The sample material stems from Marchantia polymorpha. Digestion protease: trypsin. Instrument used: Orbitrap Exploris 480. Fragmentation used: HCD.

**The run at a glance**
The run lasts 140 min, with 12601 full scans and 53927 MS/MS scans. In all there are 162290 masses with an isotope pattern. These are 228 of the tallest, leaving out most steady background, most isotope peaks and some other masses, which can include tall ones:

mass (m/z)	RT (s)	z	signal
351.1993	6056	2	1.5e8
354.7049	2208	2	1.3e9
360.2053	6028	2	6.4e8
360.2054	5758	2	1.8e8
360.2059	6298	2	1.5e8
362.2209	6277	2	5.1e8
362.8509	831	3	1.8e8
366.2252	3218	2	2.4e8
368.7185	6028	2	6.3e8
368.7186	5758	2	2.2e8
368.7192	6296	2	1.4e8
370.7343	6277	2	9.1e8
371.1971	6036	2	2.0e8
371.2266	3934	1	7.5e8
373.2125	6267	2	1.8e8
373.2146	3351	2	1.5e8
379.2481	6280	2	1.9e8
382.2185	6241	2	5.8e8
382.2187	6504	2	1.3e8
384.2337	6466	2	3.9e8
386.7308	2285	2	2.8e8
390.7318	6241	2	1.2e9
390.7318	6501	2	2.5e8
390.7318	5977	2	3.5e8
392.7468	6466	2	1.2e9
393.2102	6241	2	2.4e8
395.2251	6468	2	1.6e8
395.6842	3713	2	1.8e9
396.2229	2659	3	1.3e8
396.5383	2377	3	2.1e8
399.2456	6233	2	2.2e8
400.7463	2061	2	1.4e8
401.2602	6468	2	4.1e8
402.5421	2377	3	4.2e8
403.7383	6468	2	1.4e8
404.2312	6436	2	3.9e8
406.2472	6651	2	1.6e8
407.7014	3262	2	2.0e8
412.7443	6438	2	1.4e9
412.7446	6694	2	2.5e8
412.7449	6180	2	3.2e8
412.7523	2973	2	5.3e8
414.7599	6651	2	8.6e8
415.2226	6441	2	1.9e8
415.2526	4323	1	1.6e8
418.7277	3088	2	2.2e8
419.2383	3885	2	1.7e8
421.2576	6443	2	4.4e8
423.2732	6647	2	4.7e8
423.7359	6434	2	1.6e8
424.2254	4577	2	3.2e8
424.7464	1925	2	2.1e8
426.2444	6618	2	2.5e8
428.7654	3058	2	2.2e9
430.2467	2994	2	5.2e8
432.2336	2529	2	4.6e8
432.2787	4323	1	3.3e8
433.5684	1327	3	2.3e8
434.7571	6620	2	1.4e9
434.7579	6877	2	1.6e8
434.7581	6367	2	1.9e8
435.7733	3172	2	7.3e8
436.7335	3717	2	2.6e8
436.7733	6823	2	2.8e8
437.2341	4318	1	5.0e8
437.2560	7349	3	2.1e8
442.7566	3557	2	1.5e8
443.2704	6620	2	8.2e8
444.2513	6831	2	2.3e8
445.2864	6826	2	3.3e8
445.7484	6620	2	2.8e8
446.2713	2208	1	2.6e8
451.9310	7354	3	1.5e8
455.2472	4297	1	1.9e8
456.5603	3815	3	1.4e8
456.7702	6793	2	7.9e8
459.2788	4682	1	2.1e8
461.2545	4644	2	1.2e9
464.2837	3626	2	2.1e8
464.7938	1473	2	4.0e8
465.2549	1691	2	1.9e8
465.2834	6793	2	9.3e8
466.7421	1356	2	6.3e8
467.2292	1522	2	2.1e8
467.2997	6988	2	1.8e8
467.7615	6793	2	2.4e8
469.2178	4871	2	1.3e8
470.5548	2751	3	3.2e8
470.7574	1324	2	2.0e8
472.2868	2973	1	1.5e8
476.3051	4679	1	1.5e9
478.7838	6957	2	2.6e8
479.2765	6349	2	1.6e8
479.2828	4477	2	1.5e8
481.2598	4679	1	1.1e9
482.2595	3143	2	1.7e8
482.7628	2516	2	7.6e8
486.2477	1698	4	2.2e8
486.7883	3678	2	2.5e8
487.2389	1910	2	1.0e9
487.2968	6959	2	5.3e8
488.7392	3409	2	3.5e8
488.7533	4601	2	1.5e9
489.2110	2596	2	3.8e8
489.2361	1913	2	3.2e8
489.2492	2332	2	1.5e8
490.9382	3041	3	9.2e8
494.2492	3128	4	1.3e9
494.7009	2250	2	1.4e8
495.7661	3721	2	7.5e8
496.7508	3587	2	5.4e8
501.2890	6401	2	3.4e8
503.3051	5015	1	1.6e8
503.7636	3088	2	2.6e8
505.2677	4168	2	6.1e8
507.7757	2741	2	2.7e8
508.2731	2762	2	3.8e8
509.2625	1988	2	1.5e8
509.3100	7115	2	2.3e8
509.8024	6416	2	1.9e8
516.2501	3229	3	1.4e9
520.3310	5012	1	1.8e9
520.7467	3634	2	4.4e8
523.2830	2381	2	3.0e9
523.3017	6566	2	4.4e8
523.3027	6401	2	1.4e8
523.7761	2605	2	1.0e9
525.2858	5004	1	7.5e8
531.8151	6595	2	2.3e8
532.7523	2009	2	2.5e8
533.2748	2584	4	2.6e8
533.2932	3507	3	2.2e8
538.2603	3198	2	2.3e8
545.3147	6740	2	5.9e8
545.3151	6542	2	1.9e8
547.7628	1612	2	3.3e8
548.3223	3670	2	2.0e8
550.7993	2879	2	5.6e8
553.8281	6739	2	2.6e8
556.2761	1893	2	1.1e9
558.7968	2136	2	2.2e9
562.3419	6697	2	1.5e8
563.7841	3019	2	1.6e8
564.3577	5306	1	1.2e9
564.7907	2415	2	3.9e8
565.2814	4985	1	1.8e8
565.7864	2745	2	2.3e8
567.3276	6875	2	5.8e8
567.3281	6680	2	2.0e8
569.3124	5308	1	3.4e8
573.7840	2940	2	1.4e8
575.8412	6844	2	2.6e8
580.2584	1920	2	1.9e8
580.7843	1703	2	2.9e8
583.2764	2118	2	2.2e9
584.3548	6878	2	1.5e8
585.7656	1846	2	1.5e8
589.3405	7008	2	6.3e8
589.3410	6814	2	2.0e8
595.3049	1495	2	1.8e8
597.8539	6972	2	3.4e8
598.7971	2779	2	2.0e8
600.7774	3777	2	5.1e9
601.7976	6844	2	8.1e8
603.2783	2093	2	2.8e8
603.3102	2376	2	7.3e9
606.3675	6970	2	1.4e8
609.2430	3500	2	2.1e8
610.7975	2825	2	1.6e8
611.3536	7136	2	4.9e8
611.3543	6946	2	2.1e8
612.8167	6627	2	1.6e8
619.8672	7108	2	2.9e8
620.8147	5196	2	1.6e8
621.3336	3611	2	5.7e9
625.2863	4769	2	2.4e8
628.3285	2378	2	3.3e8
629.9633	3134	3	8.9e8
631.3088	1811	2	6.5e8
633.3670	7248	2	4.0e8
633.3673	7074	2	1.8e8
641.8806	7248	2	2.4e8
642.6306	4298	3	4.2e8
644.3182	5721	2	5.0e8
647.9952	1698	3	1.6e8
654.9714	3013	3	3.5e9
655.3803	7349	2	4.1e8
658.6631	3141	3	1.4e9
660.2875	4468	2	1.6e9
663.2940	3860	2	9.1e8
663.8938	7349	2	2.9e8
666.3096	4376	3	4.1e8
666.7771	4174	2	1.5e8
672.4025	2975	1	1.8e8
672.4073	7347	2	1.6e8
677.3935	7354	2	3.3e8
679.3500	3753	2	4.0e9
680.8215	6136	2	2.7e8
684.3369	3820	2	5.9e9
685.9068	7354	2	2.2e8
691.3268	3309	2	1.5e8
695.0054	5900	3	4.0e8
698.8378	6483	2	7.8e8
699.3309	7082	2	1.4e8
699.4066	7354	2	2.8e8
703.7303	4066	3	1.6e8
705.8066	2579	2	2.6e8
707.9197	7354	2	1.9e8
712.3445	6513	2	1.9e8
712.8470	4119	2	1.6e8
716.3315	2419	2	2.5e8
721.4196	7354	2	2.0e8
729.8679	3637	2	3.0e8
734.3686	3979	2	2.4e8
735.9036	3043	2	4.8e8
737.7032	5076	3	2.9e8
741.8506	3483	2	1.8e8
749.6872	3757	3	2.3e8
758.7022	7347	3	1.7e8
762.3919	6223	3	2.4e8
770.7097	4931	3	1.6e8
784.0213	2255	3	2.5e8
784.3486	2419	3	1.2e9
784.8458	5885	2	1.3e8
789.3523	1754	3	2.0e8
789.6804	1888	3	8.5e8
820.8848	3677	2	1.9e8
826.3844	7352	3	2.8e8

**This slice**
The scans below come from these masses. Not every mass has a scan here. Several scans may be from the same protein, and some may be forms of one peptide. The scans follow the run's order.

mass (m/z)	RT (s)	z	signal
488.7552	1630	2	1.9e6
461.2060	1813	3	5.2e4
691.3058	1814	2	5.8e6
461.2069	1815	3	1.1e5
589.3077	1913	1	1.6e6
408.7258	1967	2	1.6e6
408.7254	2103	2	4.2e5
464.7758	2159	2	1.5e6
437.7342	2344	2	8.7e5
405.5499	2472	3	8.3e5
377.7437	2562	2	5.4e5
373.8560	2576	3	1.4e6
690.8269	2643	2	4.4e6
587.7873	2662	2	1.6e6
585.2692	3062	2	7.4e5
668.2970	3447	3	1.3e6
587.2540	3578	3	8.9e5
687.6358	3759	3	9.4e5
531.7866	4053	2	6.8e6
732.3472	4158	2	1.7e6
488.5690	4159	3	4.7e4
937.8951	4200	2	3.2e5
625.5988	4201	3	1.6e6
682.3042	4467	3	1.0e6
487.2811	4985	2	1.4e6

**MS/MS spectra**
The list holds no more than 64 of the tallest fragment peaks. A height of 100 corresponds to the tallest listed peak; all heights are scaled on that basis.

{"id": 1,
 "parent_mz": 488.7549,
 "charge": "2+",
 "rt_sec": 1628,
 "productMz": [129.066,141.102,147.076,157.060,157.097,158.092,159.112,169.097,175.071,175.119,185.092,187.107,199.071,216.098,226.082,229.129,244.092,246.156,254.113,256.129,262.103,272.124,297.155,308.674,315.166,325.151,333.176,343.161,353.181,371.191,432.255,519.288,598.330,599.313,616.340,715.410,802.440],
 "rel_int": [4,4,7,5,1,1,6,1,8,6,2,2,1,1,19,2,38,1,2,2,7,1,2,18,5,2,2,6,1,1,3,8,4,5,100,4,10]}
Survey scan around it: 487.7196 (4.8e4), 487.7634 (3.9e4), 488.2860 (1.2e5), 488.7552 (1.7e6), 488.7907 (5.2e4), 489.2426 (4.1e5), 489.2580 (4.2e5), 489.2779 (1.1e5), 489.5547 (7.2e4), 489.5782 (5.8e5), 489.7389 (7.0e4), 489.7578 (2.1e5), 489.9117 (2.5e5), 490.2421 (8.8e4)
Possible identities:
  SSSVPSSVAR (firm)
Source protein: Phospholipid-transporting ATPase (AXG93_731s1310, A0A176VNV0)
Annotated peaks:
616.34	y6
244.09	b3-H2O
308.67	y6²⁺
802.44	y8
519.29	y5
175.07	b2
147.08	a2
262.10	b3
175.12	y1
159.11	int(SV-CO)
343.16	b4-H2O
599.31	y6-NH3
157.06	b2-H2O
715.41	y7
598.33	y6-H2O
432.26	y4
187.11	int(SV)
185.09	int(PS)
229.13	y2-NH3
254.11	int(PSS-H2O)
371.19	int(SSVP)
157.10	int(PS-CO)
272.12	int(PSS)
158.09	y1-NH3
246.16	y2
169.10	int(SV-H2O)

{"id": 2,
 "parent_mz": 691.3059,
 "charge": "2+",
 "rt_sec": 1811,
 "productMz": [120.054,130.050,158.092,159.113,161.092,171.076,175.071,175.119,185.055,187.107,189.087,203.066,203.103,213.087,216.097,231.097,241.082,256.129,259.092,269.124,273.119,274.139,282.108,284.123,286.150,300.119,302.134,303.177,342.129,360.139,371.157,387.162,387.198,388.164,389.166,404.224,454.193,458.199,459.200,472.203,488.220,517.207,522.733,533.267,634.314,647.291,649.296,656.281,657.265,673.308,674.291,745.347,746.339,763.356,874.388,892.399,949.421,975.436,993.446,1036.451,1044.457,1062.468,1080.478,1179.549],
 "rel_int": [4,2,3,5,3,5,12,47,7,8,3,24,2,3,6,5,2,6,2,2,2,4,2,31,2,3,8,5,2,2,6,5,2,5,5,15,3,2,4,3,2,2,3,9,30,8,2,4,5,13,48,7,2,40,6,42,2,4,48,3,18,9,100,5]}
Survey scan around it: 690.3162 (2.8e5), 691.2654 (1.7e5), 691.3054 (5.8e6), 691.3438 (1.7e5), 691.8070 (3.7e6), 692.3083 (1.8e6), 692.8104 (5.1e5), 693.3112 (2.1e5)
Possible identities:
  DSVSTEETETQR (firm)
Source protein: RanBP2-type domain-containing protein (AXG93_115s1750, A0A176W657)
Annotated peaks:
1080.48	y9
993.45	y8
175.12	y1
892.40	y7
763.36	y6
284.12	b3-H2O
634.31	y5
203.07	b2
404.22	y3
175.07	a2
1062.47	y9-H2O
533.27	y4
187.11	int(SV)
302.13	b3
185.06	b2-H2O
745.35	y6-H2O
371.16	b4-H2O
874.39	y7-H2O
389.17	b4
159.11	int(SV-CO)
303.18	y2
1179.55	y10
171.08	int(ST-H2O)
231.10	int(TE)
274.14	a3
975.44	y8-H2O
158.09	y1-NH3
213.09	int(TE-H2O)
189.09	int(ST)
472.20	b5-H2O
161.09	int(ST-CO)
387.20	y3-NH3
259.09	int(EE)
203.10	int(TE-CO)
360.14	int(TEE)
488.22	y8-H2O²⁺
241.08	int(EE-H2O)
286.15	y2-NH3
342.13	int(TEE-H2O)

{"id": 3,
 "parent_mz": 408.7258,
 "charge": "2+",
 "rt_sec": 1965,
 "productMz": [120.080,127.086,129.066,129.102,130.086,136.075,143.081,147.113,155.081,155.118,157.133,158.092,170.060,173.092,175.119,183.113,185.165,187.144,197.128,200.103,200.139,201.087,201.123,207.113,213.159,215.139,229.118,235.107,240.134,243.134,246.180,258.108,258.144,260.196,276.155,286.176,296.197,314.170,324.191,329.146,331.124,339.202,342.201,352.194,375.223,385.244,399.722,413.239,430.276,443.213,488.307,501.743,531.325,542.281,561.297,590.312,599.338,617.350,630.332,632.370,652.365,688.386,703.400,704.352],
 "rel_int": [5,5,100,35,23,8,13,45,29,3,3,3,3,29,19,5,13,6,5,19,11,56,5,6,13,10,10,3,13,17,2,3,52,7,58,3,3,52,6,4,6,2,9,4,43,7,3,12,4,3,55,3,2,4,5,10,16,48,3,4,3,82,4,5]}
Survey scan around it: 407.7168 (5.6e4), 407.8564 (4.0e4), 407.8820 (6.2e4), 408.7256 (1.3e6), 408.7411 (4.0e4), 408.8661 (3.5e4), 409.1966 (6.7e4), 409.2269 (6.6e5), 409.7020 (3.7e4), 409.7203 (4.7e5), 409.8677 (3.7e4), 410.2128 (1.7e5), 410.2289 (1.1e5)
Possible identities:
  GAAELVEK (firm)
Source protein: Phospholipid-transporting ATPase (AXG93_731s1310, A0A176VNV0)
Annotated peaks:
129.07	b2
688.39	y6
276.16	y2
201.09	int(AE)
488.31	y4
258.14	y2-H2O
314.17	int(AEL)
617.35	y5
147.11	y1
375.22	y3
129.10	y1-H2O
173.09	int(AE-CO)
130.09	y1-NH3
200.10	b3
243.13	int(EL)
599.34	y5-H2O
143.08	int(AA)
185.17	int(LV-CO)
213.16	int(LV)
413.24	int(AELV)
215.14	int(EL-CO)
229.12	int(VE)
342.20	int(ELV)
324.19	int(ELV-H2O)
201.12	int(VE-CO)
329.15	b4
399.72	parent-H2O²⁺

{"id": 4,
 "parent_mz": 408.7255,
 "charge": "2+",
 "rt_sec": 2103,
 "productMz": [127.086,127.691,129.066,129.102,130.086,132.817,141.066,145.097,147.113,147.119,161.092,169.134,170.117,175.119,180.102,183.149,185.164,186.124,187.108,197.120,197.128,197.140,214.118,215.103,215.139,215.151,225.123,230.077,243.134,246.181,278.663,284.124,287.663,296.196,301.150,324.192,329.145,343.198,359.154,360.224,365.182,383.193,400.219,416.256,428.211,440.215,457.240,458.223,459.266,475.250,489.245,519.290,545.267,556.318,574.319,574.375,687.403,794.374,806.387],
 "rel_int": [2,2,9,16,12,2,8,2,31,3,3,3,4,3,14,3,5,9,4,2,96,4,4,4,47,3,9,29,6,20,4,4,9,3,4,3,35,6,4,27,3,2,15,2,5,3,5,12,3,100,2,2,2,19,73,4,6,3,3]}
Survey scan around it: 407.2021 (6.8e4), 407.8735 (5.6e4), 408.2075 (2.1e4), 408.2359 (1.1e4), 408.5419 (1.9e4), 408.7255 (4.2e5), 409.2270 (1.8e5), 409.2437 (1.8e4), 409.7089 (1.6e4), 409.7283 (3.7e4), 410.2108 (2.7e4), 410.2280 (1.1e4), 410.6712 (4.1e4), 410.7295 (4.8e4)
Possible identities:
  ELVDNVK (firm)
Source protein: ZZ-type domain-containing protein (AXG93_4368s2420, A0A176VZR7)
Annotated peaks:
475.25	y4
574.32	y5
215.14	a2
329.15	int(VDN)
147.11	y1
230.08	int(DN)
360.22	y3
246.18	y2
129.10	y1-H2O
458.22	y4-NH3
130.09	y1-NH3
287.66	y5²⁺
225.12	b2-H2O
186.12	int(NV-CO)
343.20	y3-NH3
687.40	y6
243.13	b2
428.21	int(VDNV)
457.24	y4-H2O
214.12	int(NV)
187.11	int(VD-CO)
215.10	int(VD)
324.19	b3-H2O

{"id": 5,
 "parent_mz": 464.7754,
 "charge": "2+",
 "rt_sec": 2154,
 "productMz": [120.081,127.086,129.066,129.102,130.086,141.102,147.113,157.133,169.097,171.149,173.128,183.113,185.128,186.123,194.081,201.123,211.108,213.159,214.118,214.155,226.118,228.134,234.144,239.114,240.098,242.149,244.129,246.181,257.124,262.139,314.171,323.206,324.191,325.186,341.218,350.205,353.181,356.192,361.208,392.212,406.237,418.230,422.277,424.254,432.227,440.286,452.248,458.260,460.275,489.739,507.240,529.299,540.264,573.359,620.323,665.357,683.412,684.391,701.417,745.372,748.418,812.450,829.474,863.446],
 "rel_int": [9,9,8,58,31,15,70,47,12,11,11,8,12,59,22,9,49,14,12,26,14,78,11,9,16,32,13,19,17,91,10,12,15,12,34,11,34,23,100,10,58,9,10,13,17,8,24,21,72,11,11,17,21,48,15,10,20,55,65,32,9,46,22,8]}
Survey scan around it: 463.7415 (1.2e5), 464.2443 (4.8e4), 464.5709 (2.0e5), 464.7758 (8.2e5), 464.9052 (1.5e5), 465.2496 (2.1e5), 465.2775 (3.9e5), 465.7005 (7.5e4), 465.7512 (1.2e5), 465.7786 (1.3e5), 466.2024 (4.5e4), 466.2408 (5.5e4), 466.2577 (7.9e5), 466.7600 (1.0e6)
Possible identities:
  VQQIVVDK (firm)
Source protein: ADF-H domain-containing protein (AXG93_2520s1150, A0A176W3J9)
Annotated peaks:
361.21	y3
262.14	y2
228.13	b2
460.28	y4
147.11	y1
701.42	y6
406.24	y7-H2O²⁺
129.10	y1-H2O
684.39	y6-NH3
211.11	b2-NH3
573.36	y5
812.45	y7-NH3
341.22	int(QIV)
242.15	int(QI)
130.09	y1-NH3
214.16	int(QI-CO)
452.25	b4-NH3
356.19	b3
829.47	y7
683.41	y6-H2O
257.12	int(QQ)
213.16	int(IV)
244.13	y2-H2O
314.17	int(VVD)
440.29	int(QIVV)

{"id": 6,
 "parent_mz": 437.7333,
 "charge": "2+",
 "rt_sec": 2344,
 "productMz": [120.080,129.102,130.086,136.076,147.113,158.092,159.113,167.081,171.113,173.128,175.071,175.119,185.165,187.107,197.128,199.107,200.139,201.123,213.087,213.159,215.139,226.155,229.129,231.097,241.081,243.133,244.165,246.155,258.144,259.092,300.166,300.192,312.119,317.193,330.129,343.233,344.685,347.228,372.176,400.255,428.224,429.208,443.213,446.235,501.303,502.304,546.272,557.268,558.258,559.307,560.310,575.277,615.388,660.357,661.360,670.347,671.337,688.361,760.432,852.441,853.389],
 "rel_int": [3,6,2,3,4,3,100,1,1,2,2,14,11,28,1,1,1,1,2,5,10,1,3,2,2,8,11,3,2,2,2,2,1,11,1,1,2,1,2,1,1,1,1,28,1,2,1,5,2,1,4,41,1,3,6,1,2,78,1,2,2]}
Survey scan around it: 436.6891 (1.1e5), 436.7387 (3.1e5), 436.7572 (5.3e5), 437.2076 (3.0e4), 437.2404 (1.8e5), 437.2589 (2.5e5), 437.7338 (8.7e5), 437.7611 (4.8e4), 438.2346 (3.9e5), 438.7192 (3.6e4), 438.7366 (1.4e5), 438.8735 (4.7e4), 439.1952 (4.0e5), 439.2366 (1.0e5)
Possible identities:
  SVLEEAAR (firm)
Source protein: ZZ-type domain-containing protein (AXG93_4368s2420, A0A176VZR7)
Annotated peaks:
159.11	a2
688.36	y6
575.28	y5
446.24	y4
187.11	b2
175.12	y1
185.17	int(VL-CO)
317.19	y3
215.14	int(LE-CO)
243.13	int(LE)
557.27	y5-H2O
213.16	int(VL)
158.09	y1-NH3
229.13	y2-NH3
246.16	y2
300.17	y3-NH3
259.09	int(EE)
372.18	int(LEE)
231.10	int(EE-CO)
300.19	b3
671.34	y6-NH3
241.08	int(EE-H2O)
344.69	y6²⁺
428.22	y4-H2O
443.21	int(LEEA)
312.12	int(EEA-H2O)
429.21	y4-NH3
330.13	int(EEA)
670.35	y6-H2O

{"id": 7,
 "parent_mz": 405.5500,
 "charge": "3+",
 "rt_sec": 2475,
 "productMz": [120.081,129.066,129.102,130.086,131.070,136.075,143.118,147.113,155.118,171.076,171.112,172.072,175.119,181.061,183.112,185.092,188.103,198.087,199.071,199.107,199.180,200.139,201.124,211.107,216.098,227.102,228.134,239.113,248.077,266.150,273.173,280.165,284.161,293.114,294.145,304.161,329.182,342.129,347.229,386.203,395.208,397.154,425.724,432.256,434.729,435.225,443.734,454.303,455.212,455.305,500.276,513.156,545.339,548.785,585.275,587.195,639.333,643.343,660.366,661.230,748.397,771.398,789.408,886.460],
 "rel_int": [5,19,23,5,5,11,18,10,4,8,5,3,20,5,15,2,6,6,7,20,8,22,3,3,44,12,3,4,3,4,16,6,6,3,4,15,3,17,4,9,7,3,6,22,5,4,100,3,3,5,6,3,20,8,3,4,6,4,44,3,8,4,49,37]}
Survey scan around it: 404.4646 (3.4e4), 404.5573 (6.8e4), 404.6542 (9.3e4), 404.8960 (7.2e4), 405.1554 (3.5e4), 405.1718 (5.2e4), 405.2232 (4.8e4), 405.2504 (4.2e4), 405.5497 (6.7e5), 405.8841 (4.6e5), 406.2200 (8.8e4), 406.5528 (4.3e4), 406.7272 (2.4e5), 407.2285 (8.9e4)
Possible identities:
  TNLPEDLKER (firm)
Source protein: NAD-dependent epimerase/dehydratase domain-containing protein (AXG93_369s1400, A0A176VVE5)
Annotated peaks:
443.73	y7²⁺
789.41	y6
216.10	b2
660.37	y5
886.46	y7
200.14	int(NL-CO)
432.26	y3
545.34	y4
199.11	int(PE-CO)
175.12	y1
342.13	int(PED)
273.17	y4²⁺
304.16	y2
227.10	int(PE)
386.20	y6-H2O²⁺
548.79	y9-NH3²⁺
395.21	y6²⁺
199.07	b2-NH3
500.28	y8²⁺
188.10	a2
198.09	b2-H2O
434.73	y7-H2O²⁺
435.23	y7-NH3²⁺
771.40	y6-H2O
643.34	y5-NH3
329.18	b3
228.13	int(NL)
455.21	int(LPED)

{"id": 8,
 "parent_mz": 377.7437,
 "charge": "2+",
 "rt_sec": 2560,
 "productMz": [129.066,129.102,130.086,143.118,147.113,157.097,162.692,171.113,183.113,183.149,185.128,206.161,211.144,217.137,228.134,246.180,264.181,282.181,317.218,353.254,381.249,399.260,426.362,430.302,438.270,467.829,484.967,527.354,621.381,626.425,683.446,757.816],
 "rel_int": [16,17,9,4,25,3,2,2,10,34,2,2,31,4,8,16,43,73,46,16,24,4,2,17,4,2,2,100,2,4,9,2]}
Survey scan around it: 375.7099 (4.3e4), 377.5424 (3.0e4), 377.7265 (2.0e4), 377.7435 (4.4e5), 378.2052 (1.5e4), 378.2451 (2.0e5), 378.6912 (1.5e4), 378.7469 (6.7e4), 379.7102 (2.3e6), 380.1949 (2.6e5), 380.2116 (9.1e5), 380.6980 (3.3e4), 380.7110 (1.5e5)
Possible identities:
  AGVPIAVK (firm)
Source protein: Glutamyl-tRNA(Gln) amidotransferase subunit A, chloroplastic/mitochondrial (GATA, A0A176WIP2)
Annotated peaks:
527.35	y5
282.18	int(PIA)
317.22	y3
264.18	y5²⁺
183.15	int(PI-CO)
211.14	int(PI)
147.11	y1
381.25	int(VPIA)
129.10	y1-H2O
430.30	y4
246.18	y2
129.07	b2
130.09	y1-NH3
683.45	y7
228.13	b3
438.27	b5
143.12	int(AV-CO)
626.43	y6
157.10	int(GV)
171.11	int(AV)
185.13	int(IA)

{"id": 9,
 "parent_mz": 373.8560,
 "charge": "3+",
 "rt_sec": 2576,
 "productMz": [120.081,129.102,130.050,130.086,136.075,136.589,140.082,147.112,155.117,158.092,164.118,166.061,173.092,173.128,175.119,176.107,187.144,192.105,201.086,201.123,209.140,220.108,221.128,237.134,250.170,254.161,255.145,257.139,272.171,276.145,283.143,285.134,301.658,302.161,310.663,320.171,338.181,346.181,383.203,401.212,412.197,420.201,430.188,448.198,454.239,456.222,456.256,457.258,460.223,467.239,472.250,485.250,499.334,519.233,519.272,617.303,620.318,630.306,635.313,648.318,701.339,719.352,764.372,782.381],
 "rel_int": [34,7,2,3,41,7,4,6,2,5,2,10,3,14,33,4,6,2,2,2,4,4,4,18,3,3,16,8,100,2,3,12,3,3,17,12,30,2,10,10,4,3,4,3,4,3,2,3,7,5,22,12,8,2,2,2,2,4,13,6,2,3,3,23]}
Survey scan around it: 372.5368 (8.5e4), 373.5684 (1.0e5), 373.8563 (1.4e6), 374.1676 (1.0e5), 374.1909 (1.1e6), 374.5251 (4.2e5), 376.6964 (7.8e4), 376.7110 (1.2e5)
Possible identities:
  TVHFYAEPR (firm)
Source protein: NAD-dependent epimerase/dehydratase domain-containing protein (AXG93_369s1400, A0A176VVE5)
Annotated peaks:
272.17	y2
136.08	Imm-Y
120.08	Imm-F
175.12	y1
338.18	b3
782.38	y6
472.25	y4
237.13	int(VH)
255.15	y2-NH3
173.13	a2
635.31	y5
485.25	b4
320.17	b3-H2O
285.13	int(HF)
383.20	y3-H2O
401.21	y3
257.14	int(HF-CO)
136.59	y2²⁺
460.22	y7²⁺
648.32	b5
158.09	y1-NH3
467.24	b4-H2O
454.24	y4-H2O
209.14	int(VH-CO)
630.31	b5-H2O
448.20	int(HFY)
457.26	a4
719.35	b6
173.09	int(AE-CO)
764.37	y6-H2O
254.16	y2-H2O
620.32	a5
519.23	int(HFYA)
617.30	y5-H2O
201.12	b2
201.09	int(AE)
192.11	y3-H2O²⁺
701.34	b6-H2O

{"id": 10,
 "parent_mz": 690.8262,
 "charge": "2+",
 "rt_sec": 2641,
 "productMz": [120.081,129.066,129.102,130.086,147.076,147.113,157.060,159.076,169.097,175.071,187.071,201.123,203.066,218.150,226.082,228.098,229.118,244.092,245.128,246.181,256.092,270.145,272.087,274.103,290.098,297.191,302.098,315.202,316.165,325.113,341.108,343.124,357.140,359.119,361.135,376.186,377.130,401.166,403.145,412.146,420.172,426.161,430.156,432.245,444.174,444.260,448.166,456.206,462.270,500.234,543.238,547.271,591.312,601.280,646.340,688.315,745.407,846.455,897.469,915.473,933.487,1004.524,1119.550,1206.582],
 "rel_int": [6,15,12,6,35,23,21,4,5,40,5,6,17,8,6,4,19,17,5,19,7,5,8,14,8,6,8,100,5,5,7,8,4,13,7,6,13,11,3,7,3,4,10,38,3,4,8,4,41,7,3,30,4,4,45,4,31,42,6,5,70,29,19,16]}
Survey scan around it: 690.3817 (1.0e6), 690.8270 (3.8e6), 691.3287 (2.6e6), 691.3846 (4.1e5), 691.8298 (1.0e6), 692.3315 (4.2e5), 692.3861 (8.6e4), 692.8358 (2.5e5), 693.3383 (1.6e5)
Possible identities:
  SSSDASTVVDGEVK (firm)
Source protein: RanBP2-type domain-containing protein (AXG93_115s1750, A0A176W657)
Annotated peaks:
933.49	y9
646.34	y6
846.46	y8
175.07	b2
432.25	y4
147.08	a2
745.41	y7
547.27	y5
1004.52	y10
147.11	y1
157.06	b2-H2O
229.12	int(EV)
1119.55	y11
246.18	y2
244.09	b3-H2O
203.07	int(SD)
1206.58	y12
274.10	int(SDA)
377.13	b4
359.12	b4-H2O
129.10	y1-H2O
401.17	int(VDGE)
430.16	b5-H2O
302.10	int(DGE)
290.10	int(SSD)
448.17	b5
272.09	int(SSD-H2O)
256.09	int(SDA-H2O)
361.14	int(SSDA)
201.12	int(TV)
130.09	y1-NH3
915.47	y9-H2O
187.07	int(DA)
159.08	int(AS)
420.17	a5

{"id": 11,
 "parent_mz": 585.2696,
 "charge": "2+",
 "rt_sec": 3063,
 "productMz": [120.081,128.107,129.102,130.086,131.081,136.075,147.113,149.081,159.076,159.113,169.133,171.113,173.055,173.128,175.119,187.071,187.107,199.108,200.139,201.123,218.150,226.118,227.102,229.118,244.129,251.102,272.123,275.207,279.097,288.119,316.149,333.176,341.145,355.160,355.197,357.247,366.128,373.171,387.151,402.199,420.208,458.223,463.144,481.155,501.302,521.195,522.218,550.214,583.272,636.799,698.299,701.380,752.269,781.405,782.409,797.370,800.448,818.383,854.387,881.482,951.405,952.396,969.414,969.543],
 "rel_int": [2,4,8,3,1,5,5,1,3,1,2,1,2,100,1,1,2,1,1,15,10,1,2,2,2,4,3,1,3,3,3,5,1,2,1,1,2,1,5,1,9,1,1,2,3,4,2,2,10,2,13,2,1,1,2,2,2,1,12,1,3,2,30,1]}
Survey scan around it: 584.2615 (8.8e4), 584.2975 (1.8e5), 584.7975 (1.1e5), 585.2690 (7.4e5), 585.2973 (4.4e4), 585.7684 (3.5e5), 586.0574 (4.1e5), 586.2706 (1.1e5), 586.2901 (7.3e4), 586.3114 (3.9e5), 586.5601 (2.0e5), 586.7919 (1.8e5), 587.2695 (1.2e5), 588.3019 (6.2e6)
Possible identities:
  SIDGVDYSDAK (firm)
Source protein: Phospholipid-transporting ATPase (AXG93_731s1310, A0A176VNV0)
Annotated peaks:
173.13	a2
969.41	y9
201.12	b2
698.30	y6
854.39	y8
218.15	y2
583.27	y5
420.21	y4
129.10	y1-H2O
147.11	y1
387.15	int(DGVD)
136.08	Imm-Y
333.18	y3
251.10	int(YS)
272.12	int(DGV)
951.41	y9-H2O
279.10	int(DY)
159.08	int(DA-CO)
130.09	y1-NH3
316.15	b3
229.12	int(ID)
366.13	int(DYS)
797.37	y7
952.40	b9
481.16	int(DYSD)
173.06	int(DG)
355.16	b4-H2O
373.17	b4
200.14	y2-H2O
187.07	int(DA)
402.20	y4-H2O

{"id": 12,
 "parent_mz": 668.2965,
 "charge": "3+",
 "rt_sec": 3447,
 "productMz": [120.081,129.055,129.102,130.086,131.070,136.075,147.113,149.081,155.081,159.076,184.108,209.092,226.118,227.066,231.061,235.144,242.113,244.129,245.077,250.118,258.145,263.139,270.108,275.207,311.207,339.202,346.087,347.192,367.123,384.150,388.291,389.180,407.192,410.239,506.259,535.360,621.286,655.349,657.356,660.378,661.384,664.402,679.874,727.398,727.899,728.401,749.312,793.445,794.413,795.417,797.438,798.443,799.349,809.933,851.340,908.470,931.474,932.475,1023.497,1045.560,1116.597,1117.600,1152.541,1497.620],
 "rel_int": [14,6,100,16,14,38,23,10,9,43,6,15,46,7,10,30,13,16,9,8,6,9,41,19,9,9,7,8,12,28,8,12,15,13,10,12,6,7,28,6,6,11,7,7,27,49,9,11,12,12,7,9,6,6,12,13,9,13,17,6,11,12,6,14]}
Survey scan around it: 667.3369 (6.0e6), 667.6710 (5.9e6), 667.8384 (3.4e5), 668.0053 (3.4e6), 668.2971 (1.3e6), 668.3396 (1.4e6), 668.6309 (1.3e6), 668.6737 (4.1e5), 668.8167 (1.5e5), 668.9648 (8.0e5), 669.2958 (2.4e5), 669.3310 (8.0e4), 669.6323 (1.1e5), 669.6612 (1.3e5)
Possible identities:
  DKYVDDDEDDEEFLKK (firm)
Source protein: RanBP2-type domain-containing protein (AXG93_115s1750, A0A176W657)
Annotated peaks:
129.10	y1-H2O
226.12	b2-H2O
136.08	Imm-Y
147.11	y1
275.21	y2
1023.50	y8
244.13	b2
130.09	y1-NH3
407.19	b3
1497.62	y12
120.08	Imm-F
908.47	y7
389.18	b3-H2O
851.34	b7
535.36	y4
664.40	y5
793.45	y6
506.26	b4
749.31	y12²⁺
388.29	y3
346.09	int(DDD)
1152.54	y9
621.29	b5

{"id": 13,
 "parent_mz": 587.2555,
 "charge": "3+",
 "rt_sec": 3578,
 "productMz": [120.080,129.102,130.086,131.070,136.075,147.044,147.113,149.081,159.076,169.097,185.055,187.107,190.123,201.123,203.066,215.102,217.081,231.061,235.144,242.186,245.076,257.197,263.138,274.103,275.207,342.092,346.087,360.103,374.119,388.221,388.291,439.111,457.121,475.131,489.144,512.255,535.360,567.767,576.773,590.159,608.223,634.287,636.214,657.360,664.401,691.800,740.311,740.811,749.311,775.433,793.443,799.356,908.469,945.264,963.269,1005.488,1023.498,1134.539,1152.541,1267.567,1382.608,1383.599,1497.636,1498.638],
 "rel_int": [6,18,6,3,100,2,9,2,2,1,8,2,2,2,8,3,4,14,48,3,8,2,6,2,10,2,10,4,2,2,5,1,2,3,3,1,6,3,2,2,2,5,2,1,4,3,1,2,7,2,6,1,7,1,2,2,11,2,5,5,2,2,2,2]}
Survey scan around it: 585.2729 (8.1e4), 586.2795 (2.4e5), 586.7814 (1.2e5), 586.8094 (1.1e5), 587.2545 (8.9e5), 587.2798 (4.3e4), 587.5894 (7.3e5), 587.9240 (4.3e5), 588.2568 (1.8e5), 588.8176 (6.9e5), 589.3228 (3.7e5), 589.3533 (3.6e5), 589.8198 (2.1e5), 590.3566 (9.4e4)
Against scan 12, the neutral mass is about 243.12 Da lighter. The peaks in common include that scan's y3, y4, y5, y6, y7, y8, y9 and y12²⁺. Shifted by that mass: scan 12's b4 to 263.14 (b2 here), b7 to 608.22 (b5 here).
Possible identities:
  YVDDDEDDEEFLKK (firm)
Source protein: RanBP2-type domain-containing protein (AXG93_115s1750, A0A176W657)
Annotated peaks:
136.08	Imm-Y
235.14	a2
129.10	y1-H2O
231.06	int(DD)
1023.50	y8
275.21	y2
346.09	int(DDD)
147.11	y1
203.07	int(DD-CO)
245.08	int(DE)
749.31	y12²⁺
908.47	y7
130.09	y1-NH3
793.44	y6
263.14	b2
535.36	y4
120.08	Imm-F
388.29	y3
634.29	y10²⁺
1152.54	y9
1267.57	y10
664.40	y5
360.10	int(DDE)
217.08	int(DE-CO)
475.13	int(DDDE)
567.77	y9-H2O²⁺
215.10	int(VD)
489.14	int(EDDE)
691.80	y11²⁺
242.19	int(LK)
576.77	y9²⁺
775.43	y6-H2O
1005.49	y8-H2O
187.11	int(VD-CO)
374.12	int(DEE)
342.09	int(DDE-H2O)
388.22	y6-H2O²⁺
1134.54	y9-H2O
740.81	y12-H2O²⁺+i
608.22	b5
257.20	y2-H2O
512.26	y8²⁺
740.31	y12-H2O²⁺

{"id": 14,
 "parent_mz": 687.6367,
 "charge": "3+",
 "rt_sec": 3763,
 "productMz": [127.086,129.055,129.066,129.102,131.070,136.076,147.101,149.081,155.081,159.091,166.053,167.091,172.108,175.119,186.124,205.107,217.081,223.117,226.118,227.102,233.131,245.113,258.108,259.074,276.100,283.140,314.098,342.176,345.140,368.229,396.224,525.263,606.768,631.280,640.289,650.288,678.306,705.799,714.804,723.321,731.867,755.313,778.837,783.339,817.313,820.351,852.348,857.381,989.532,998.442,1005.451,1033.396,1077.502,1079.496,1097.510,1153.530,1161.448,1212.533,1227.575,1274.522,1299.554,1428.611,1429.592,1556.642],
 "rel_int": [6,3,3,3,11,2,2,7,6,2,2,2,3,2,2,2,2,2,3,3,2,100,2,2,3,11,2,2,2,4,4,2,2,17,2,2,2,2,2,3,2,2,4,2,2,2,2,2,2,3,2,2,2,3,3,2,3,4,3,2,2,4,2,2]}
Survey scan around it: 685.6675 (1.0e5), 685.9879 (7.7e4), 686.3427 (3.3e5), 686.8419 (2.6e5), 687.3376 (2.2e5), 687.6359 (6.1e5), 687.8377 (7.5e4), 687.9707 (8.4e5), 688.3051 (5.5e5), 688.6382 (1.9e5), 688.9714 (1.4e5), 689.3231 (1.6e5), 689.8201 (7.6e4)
Possible identities:
  GPQIEDDKDVDSEQM[Oxidation]IPE (firm)
Source protein: T-complex protein 1 subunit gamma (Mp_7g14360, A0AAF6BZI4)
Annotated peaks:
245.11	y2
283.14	b3
127.09	a2
155.08	b2
396.22	b4
1212.53	b11
368.23	a4
778.84	b14²⁺
1428.61	b13
227.10	y2-H2O
1079.50	b10-H2O
998.44	b9
1097.51	b10
276.10	int(QM[Oxidation])
226.12	int(PQ)
1161.45	y10-NH3
714.80	b13²⁺
852.35	b15²⁺
525.26	b5
640.29	b6
606.77	b11²⁺
345.14	int(SEQ)
650.29	b12²⁺
1299.55	b12
705.80	b13-H2O²⁺
258.11	int(EQ)
217.08	int(SE)
755.31	b7
1556.64	b14

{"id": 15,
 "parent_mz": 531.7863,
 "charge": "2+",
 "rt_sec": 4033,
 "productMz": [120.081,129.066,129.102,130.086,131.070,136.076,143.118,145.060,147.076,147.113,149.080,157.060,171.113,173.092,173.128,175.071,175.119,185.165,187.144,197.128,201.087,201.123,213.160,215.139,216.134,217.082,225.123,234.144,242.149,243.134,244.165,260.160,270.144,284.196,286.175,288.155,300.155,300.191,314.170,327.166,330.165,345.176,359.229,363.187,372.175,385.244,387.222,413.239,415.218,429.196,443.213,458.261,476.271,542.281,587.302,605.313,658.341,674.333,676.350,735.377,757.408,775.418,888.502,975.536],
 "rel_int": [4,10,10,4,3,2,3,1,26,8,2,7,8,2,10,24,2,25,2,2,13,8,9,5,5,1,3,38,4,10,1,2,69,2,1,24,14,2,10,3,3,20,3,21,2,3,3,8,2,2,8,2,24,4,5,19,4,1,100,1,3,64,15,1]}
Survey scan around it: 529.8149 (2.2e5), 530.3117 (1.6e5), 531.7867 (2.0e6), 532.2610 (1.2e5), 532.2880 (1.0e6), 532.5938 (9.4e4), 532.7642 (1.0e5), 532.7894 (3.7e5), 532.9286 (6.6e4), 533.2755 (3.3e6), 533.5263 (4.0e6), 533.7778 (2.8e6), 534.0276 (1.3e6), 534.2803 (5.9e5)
Possible identities:
  SSLVAEIESK (firm)
Source protein: RanBP2-type domain-containing protein (AXG93_115s1750, A0A176W657)
Annotated peaks:
676.35	y6
270.14	b3-H2O
775.42	y7
234.14	y2
147.08	a2
185.17	int(LV-CO)
476.27	y4
175.07	b2
288.16	b3
363.19	y3
345.18	y3-H2O
605.31	y5
888.50	y8
300.16	int(VAE)
201.09	int(AE)
314.17	int(AEI)
173.13	int(SL-CO)
129.10	y1-H2O
243.13	int(EI)
213.16	int(LV)
443.21	int(AEIE)
147.11	y1
413.24	int(LVAE)
201.12	int(SL)
171.11	int(VA)
157.06	b2-H2O
587.30	b6
216.13	y2-H2O
215.14	int(EI-CO)
130.09	y1-NH3
658.34	y6-H2O
387.22	b4
225.12	int(EI-H2O)
143.12	int(VA-CO)
330.17	y6-NH3²⁺
359.23	a4
757.41	y7-H2O
458.26	b5
372.18	int(EIE)
260.16	a3
173.09	int(AE-CO)
300.19	int(SLV)
284.20	int(LVA)
217.08	int(ES)
975.54	y9

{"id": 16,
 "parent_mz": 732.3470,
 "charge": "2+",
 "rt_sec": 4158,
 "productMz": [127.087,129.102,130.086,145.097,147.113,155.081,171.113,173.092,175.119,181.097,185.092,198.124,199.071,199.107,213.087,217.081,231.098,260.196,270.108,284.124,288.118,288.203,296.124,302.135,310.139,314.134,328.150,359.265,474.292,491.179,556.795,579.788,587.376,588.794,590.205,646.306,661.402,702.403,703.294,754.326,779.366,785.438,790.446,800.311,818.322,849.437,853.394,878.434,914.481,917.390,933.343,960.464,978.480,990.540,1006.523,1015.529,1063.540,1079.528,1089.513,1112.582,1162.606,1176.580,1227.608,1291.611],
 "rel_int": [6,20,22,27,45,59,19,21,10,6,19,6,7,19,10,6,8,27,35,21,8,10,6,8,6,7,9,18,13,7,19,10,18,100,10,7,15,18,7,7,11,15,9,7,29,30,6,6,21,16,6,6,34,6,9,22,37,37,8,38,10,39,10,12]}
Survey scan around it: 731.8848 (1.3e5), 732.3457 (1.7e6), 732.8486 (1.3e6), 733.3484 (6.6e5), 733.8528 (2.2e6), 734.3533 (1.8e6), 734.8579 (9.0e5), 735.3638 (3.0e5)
Possible identities:
  ATDPTEM[Oxidation]DLDVIK (firm)
Source protein: ADF-H domain-containing protein (AXG93_2520s1150, A0A176W3J9)
Annotated peaks:
588.79	y10²⁺
155.08	b2-H2O
147.11	y1
1176.58	y10
1112.58	y10-CH4SO
1079.53	y9
270.11	b3-H2O
978.48	y8
849.44	y7
260.20	y2
145.10	a2
130.09	y1-NH3
1015.53	y9-CH4SO
173.09	b2
914.48	y8-CH4SO
129.10	y1-H2O
556.80	y10-CH4SO²⁺
171.11	int(PT-CO)
185.09	int(DP-CO)
199.11	int(PT)
359.27	y3
587.38	y5
702.40	y6
785.44	y7-CH4SO
474.29	y4
1291.61	y11
579.79	y10-H2O²⁺
213.09	int(DP)
1227.61	y11-CH4SO
328.15	int(PTE)
288.12	b3
231.10	int(TE)
314.13	int(TDP)
703.29	int(PTEM[Oxidation]DL)
491.18	int(M[Oxidation]DLD)
199.07	int(TD-H2O)
646.31	y11²⁺
296.12	int(TDP-H2O)
310.14	int(PTE-H2O)
960.46	y8-H2O
217.08	int(TD)
181.10	int(PT-H2O)

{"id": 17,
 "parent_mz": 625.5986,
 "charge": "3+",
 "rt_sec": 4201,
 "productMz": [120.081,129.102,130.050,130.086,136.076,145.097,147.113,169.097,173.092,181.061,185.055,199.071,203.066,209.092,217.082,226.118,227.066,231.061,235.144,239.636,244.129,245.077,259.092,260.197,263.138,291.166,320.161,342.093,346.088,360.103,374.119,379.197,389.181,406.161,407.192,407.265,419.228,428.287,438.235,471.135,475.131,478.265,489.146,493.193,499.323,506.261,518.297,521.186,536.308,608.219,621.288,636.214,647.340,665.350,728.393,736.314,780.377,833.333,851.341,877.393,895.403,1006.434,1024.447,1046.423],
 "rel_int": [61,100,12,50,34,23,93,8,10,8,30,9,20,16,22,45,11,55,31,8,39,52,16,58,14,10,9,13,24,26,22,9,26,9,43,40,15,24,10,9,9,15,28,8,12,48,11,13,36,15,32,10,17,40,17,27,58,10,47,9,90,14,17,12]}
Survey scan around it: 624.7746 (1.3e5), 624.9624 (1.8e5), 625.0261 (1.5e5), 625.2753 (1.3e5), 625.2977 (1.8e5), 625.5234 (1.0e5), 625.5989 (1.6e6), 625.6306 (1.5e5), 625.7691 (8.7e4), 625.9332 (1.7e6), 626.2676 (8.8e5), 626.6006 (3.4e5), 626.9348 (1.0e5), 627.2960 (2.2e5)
Against scan 12, the neutral mass is about 128.09 Da lighter. Recurring here: that scan's b2, b3, b4, b5, b7 and y1. Moved by the same mass: that scan's y3 to 260.20 (y2 here), y4 to 407.27 (y3 here), y5 to 536.31 (y4 here), y6 to 665.35 (y5 here), y7 to 780.38 (y6 here).
Possible identities:
  DKYVDDDEDDEEFLK (firm)
Source protein: RanBP2-type domain-containing protein (AXG93_115s1750, A0A176W657)
Annotated peaks:
129.10	y1-H2O
147.11	y1
895.40	y7
120.08	Imm-F
260.20	y2
780.38	y6
231.06	int(DD)
245.08	int(DE)
130.09	y1-NH3
506.26	b4
851.34	b7
226.12	b2-H2O
407.19	b3
407.27	y3
665.35	y5
244.13	b2
536.31	y4
136.08	Imm-Y
621.29	b5
235.14	int(YV-CO)
489.15	int(EDDE)
736.31	b6
389.18	b3-H2O
360.10	int(DDE)
346.09	int(DDD)
374.12	int(DEE)
217.08	int(DE-CO)
203.07	int(DD-CO)
1024.45	y8
647.34	y5-H2O
259.09	int(EE)
478.27	a4
1006.43	y8-H2O
263.14	int(YV)
342.09	int(DDE-H2O)
521.19	int(DEEF)
518.30	y4-H2O
227.07	int(DE-H2O)
833.33	b7-H2O
475.13	int(DDDE)
379.20	a3
877.39	y7-H2O
406.16	int(EEF)
493.19	int(YVDD)

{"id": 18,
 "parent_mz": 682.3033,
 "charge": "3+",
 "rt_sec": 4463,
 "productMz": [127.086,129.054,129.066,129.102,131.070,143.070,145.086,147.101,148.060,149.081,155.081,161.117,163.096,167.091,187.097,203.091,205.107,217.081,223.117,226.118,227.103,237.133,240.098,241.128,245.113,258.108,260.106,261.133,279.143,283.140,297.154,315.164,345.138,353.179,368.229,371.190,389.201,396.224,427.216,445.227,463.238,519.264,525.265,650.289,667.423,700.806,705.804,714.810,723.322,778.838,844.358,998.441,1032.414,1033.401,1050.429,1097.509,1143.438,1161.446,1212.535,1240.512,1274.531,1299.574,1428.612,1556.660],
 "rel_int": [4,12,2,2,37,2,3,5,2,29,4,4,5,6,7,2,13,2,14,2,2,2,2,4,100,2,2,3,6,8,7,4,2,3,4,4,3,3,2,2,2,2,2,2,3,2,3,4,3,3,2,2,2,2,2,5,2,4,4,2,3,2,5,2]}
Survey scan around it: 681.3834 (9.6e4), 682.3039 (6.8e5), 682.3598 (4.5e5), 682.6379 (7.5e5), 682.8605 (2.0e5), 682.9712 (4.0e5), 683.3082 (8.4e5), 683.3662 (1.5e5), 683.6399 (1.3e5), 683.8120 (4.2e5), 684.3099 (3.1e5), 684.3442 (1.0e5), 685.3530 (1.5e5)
Compared with scan 14, this peptide measures about 16.00 Da lighter. Recurring here: that scan's b11, b12, b12²⁺, b13, b13²⁺, b14, b14²⁺ and y2. Shifted by that mass, divided by the ion's charge: scan 14's b15²⁺ to 844.36.
Possible identities:
  GPQIEDDKDVDSEQMIPE (firm)
Source protein: T-complex protein 1 subunit gamma (Mp_7g14360, A0AAF6BZI4)
Annotated peaks:
245.11	y2
283.14	b3
1428.61	b13
1097.51	b10
371.19	int(QIE)
368.23	a4
714.81	b13²⁺
155.08	b2
127.09	a2
1212.54	b11
353.18	int(QIE-H2O)
778.84	b14²⁺
396.22	b4
705.80	b13-H2O²⁺
998.44	b9
226.12	int(PQ)
148.06	y1
1299.57	b12
258.11	int(EQ)
525.27	b5
227.10	y2-H2O
650.29	b12²⁺
240.10	int(EQ-H2O)
217.08	int(SE)
345.14	int(SEQ)
844.36	b15²⁺
1556.66	b14
260.11	int(QM)

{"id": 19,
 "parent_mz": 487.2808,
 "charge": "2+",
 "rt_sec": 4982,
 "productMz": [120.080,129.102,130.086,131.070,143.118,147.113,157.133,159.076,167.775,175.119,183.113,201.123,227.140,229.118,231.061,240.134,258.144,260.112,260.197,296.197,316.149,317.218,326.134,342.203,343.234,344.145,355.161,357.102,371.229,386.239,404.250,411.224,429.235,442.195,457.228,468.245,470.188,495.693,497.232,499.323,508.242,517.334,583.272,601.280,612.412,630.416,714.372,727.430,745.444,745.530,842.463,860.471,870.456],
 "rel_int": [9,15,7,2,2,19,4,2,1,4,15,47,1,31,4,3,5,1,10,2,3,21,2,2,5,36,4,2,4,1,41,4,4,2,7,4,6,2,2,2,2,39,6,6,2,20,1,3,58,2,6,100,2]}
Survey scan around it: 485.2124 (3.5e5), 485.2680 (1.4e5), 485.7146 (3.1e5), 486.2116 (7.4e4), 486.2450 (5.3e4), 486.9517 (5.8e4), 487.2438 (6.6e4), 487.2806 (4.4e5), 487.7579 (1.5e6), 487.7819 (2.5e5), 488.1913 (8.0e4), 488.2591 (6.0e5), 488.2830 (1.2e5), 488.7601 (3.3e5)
Possible identities:
  IDDILSGLK (firm)
Source protein: T-complex protein 1 subunit gamma (Mp_7g14360, A0AAF6BZI4)
Annotated peaks:
860.47	y8
745.44	y7
201.12	a2
404.25	y4
517.33	y5
344.15	b3
229.12	b2
317.22	y3
630.42	y6
147.11	y1
129.10	y1-H2O
260.20	y2
457.23	b4
130.09	y1-NH3
842.46	y8-H2O
258.14	int(LSG)
371.23	int(ILSG)
429.24	a4
231.06	int(DD)
240.13	int(LSG-H2O)
316.15	a3
727.43	y7-H2O
326.13	b3-H2O
612.41	y6-H2O
342.20	int(DIL)
499.32	y5-H2O
386.24	y4-H2O
714.37	b7

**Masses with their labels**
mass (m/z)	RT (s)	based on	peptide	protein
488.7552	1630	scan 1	SSSVPSSVAR	Phospholipid-transporting ATPase (A0A176VNV0)
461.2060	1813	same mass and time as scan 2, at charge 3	DSVSTEETETQR	RanBP2-type domain-containing protein (A0A176W657)
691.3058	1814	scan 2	DSVSTEETETQR	RanBP2-type domain-containing protein (A0A176W657)
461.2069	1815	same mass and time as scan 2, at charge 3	DSVSTEETETQR	RanBP2-type domain-containing protein (A0A176W657)
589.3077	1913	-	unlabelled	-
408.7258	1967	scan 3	GAAELVEK	Phospholipid-transporting ATPase (A0A176VNV0)
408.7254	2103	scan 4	ELVDNVK	ZZ-type domain-containing protein (A0A176VZR7)
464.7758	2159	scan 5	VQQIVVDK	ADF-H domain-containing protein (A0A176W3J9)
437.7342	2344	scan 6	SVLEEAAR	ZZ-type domain-containing protein (A0A176VZR7)
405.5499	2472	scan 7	TNLPEDLKER	NAD-dependent epimerase/dehydratase domain-containing protein (A0A176VVE5)
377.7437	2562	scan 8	AGVPIAVK	GATA
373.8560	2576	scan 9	TVHFYAEPR	NAD-dependent epimerase/dehydratase domain-containing protein (A0A176VVE5)
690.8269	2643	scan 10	SSSDASTVVDGEVK	RanBP2-type domain-containing protein (A0A176W657)
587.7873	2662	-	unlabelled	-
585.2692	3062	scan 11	SIDGVDYSDAK	Phospholipid-transporting ATPase (A0A176VNV0)
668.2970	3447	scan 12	DKYVDDDEDDEEFLKK	RanBP2-type domain-containing protein (A0A176W657)
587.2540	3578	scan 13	YVDDDEDDEEFLKK	RanBP2-type domain-containing protein (A0A176W657)
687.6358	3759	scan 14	GPQIEDDKDVDSEQM[Oxidation]IPE	T-complex protein 1 subunit gamma (A0AAF6BZI4)
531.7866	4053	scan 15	SSLVAEIESK	RanBP2-type domain-containing protein (A0A176W657)
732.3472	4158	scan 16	ATDPTEM[Oxidation]DLDVIK	ADF-H domain-containing protein (A0A176W3J9)
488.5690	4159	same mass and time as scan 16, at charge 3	ATDPTEM[Oxidation]DLDVIK	ADF-H domain-containing protein (A0A176W3J9)
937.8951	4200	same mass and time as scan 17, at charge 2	DKYVDDDEDDEEFLK	RanBP2-type domain-containing protein (A0A176W657)
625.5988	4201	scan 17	DKYVDDDEDDEEFLK	RanBP2-type domain-containing protein (A0A176W657)
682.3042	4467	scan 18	GPQIEDDKDVDSEQMIPE	T-complex protein 1 subunit gamma (A0AAF6BZI4)
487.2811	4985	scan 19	IDDILSGLK	T-complex protein 1 subunit gamma (A0AAF6BZI4)

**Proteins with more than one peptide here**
- Scans 1, 3 and 11: 3 peptides of Phospholipid-transporting ATPase (AXG93_731s1310, A0A176VNV0). These scans cover residues 179-188, 777-787 and 1073-1080 of its 1569 residues.
- Scans 2, 10, 12, 13, 15 and 17: 6 peptides of RanBP2-type domain-containing protein (AXG93_115s1750, A0A176W657). These scans cover residues 129-164 and 690-705 of its 851 residues.
- Scans 4 and 6: 2 peptides of ZZ-type domain-containing protein (AXG93_4368s2420, A0A176VZR7). These scans cover residues 584-591 and 789-795 of its 1287 residues.
- Scans 5 and 16: 2 peptides of ADF-H domain-containing protein (AXG93_2520s1150, A0A176W3J9). These scans cover residues 38-45 and 123-135 of its 242 residues.
- Scans 7 and 9: 2 peptides of NAD-dependent epimerase/dehydratase domain-containing protein (AXG93_369s1400, A0A176VVE5). These scans cover residues 407-415 and 427-436 of its 468 residues.
- Scans 14, 18 and 19: 2 peptides of T-complex protein 1 subunit gamma (Mp_7g14360, A0AAF6BZI4). These scans cover residues 519-527 and 539-556 of its 556 residues.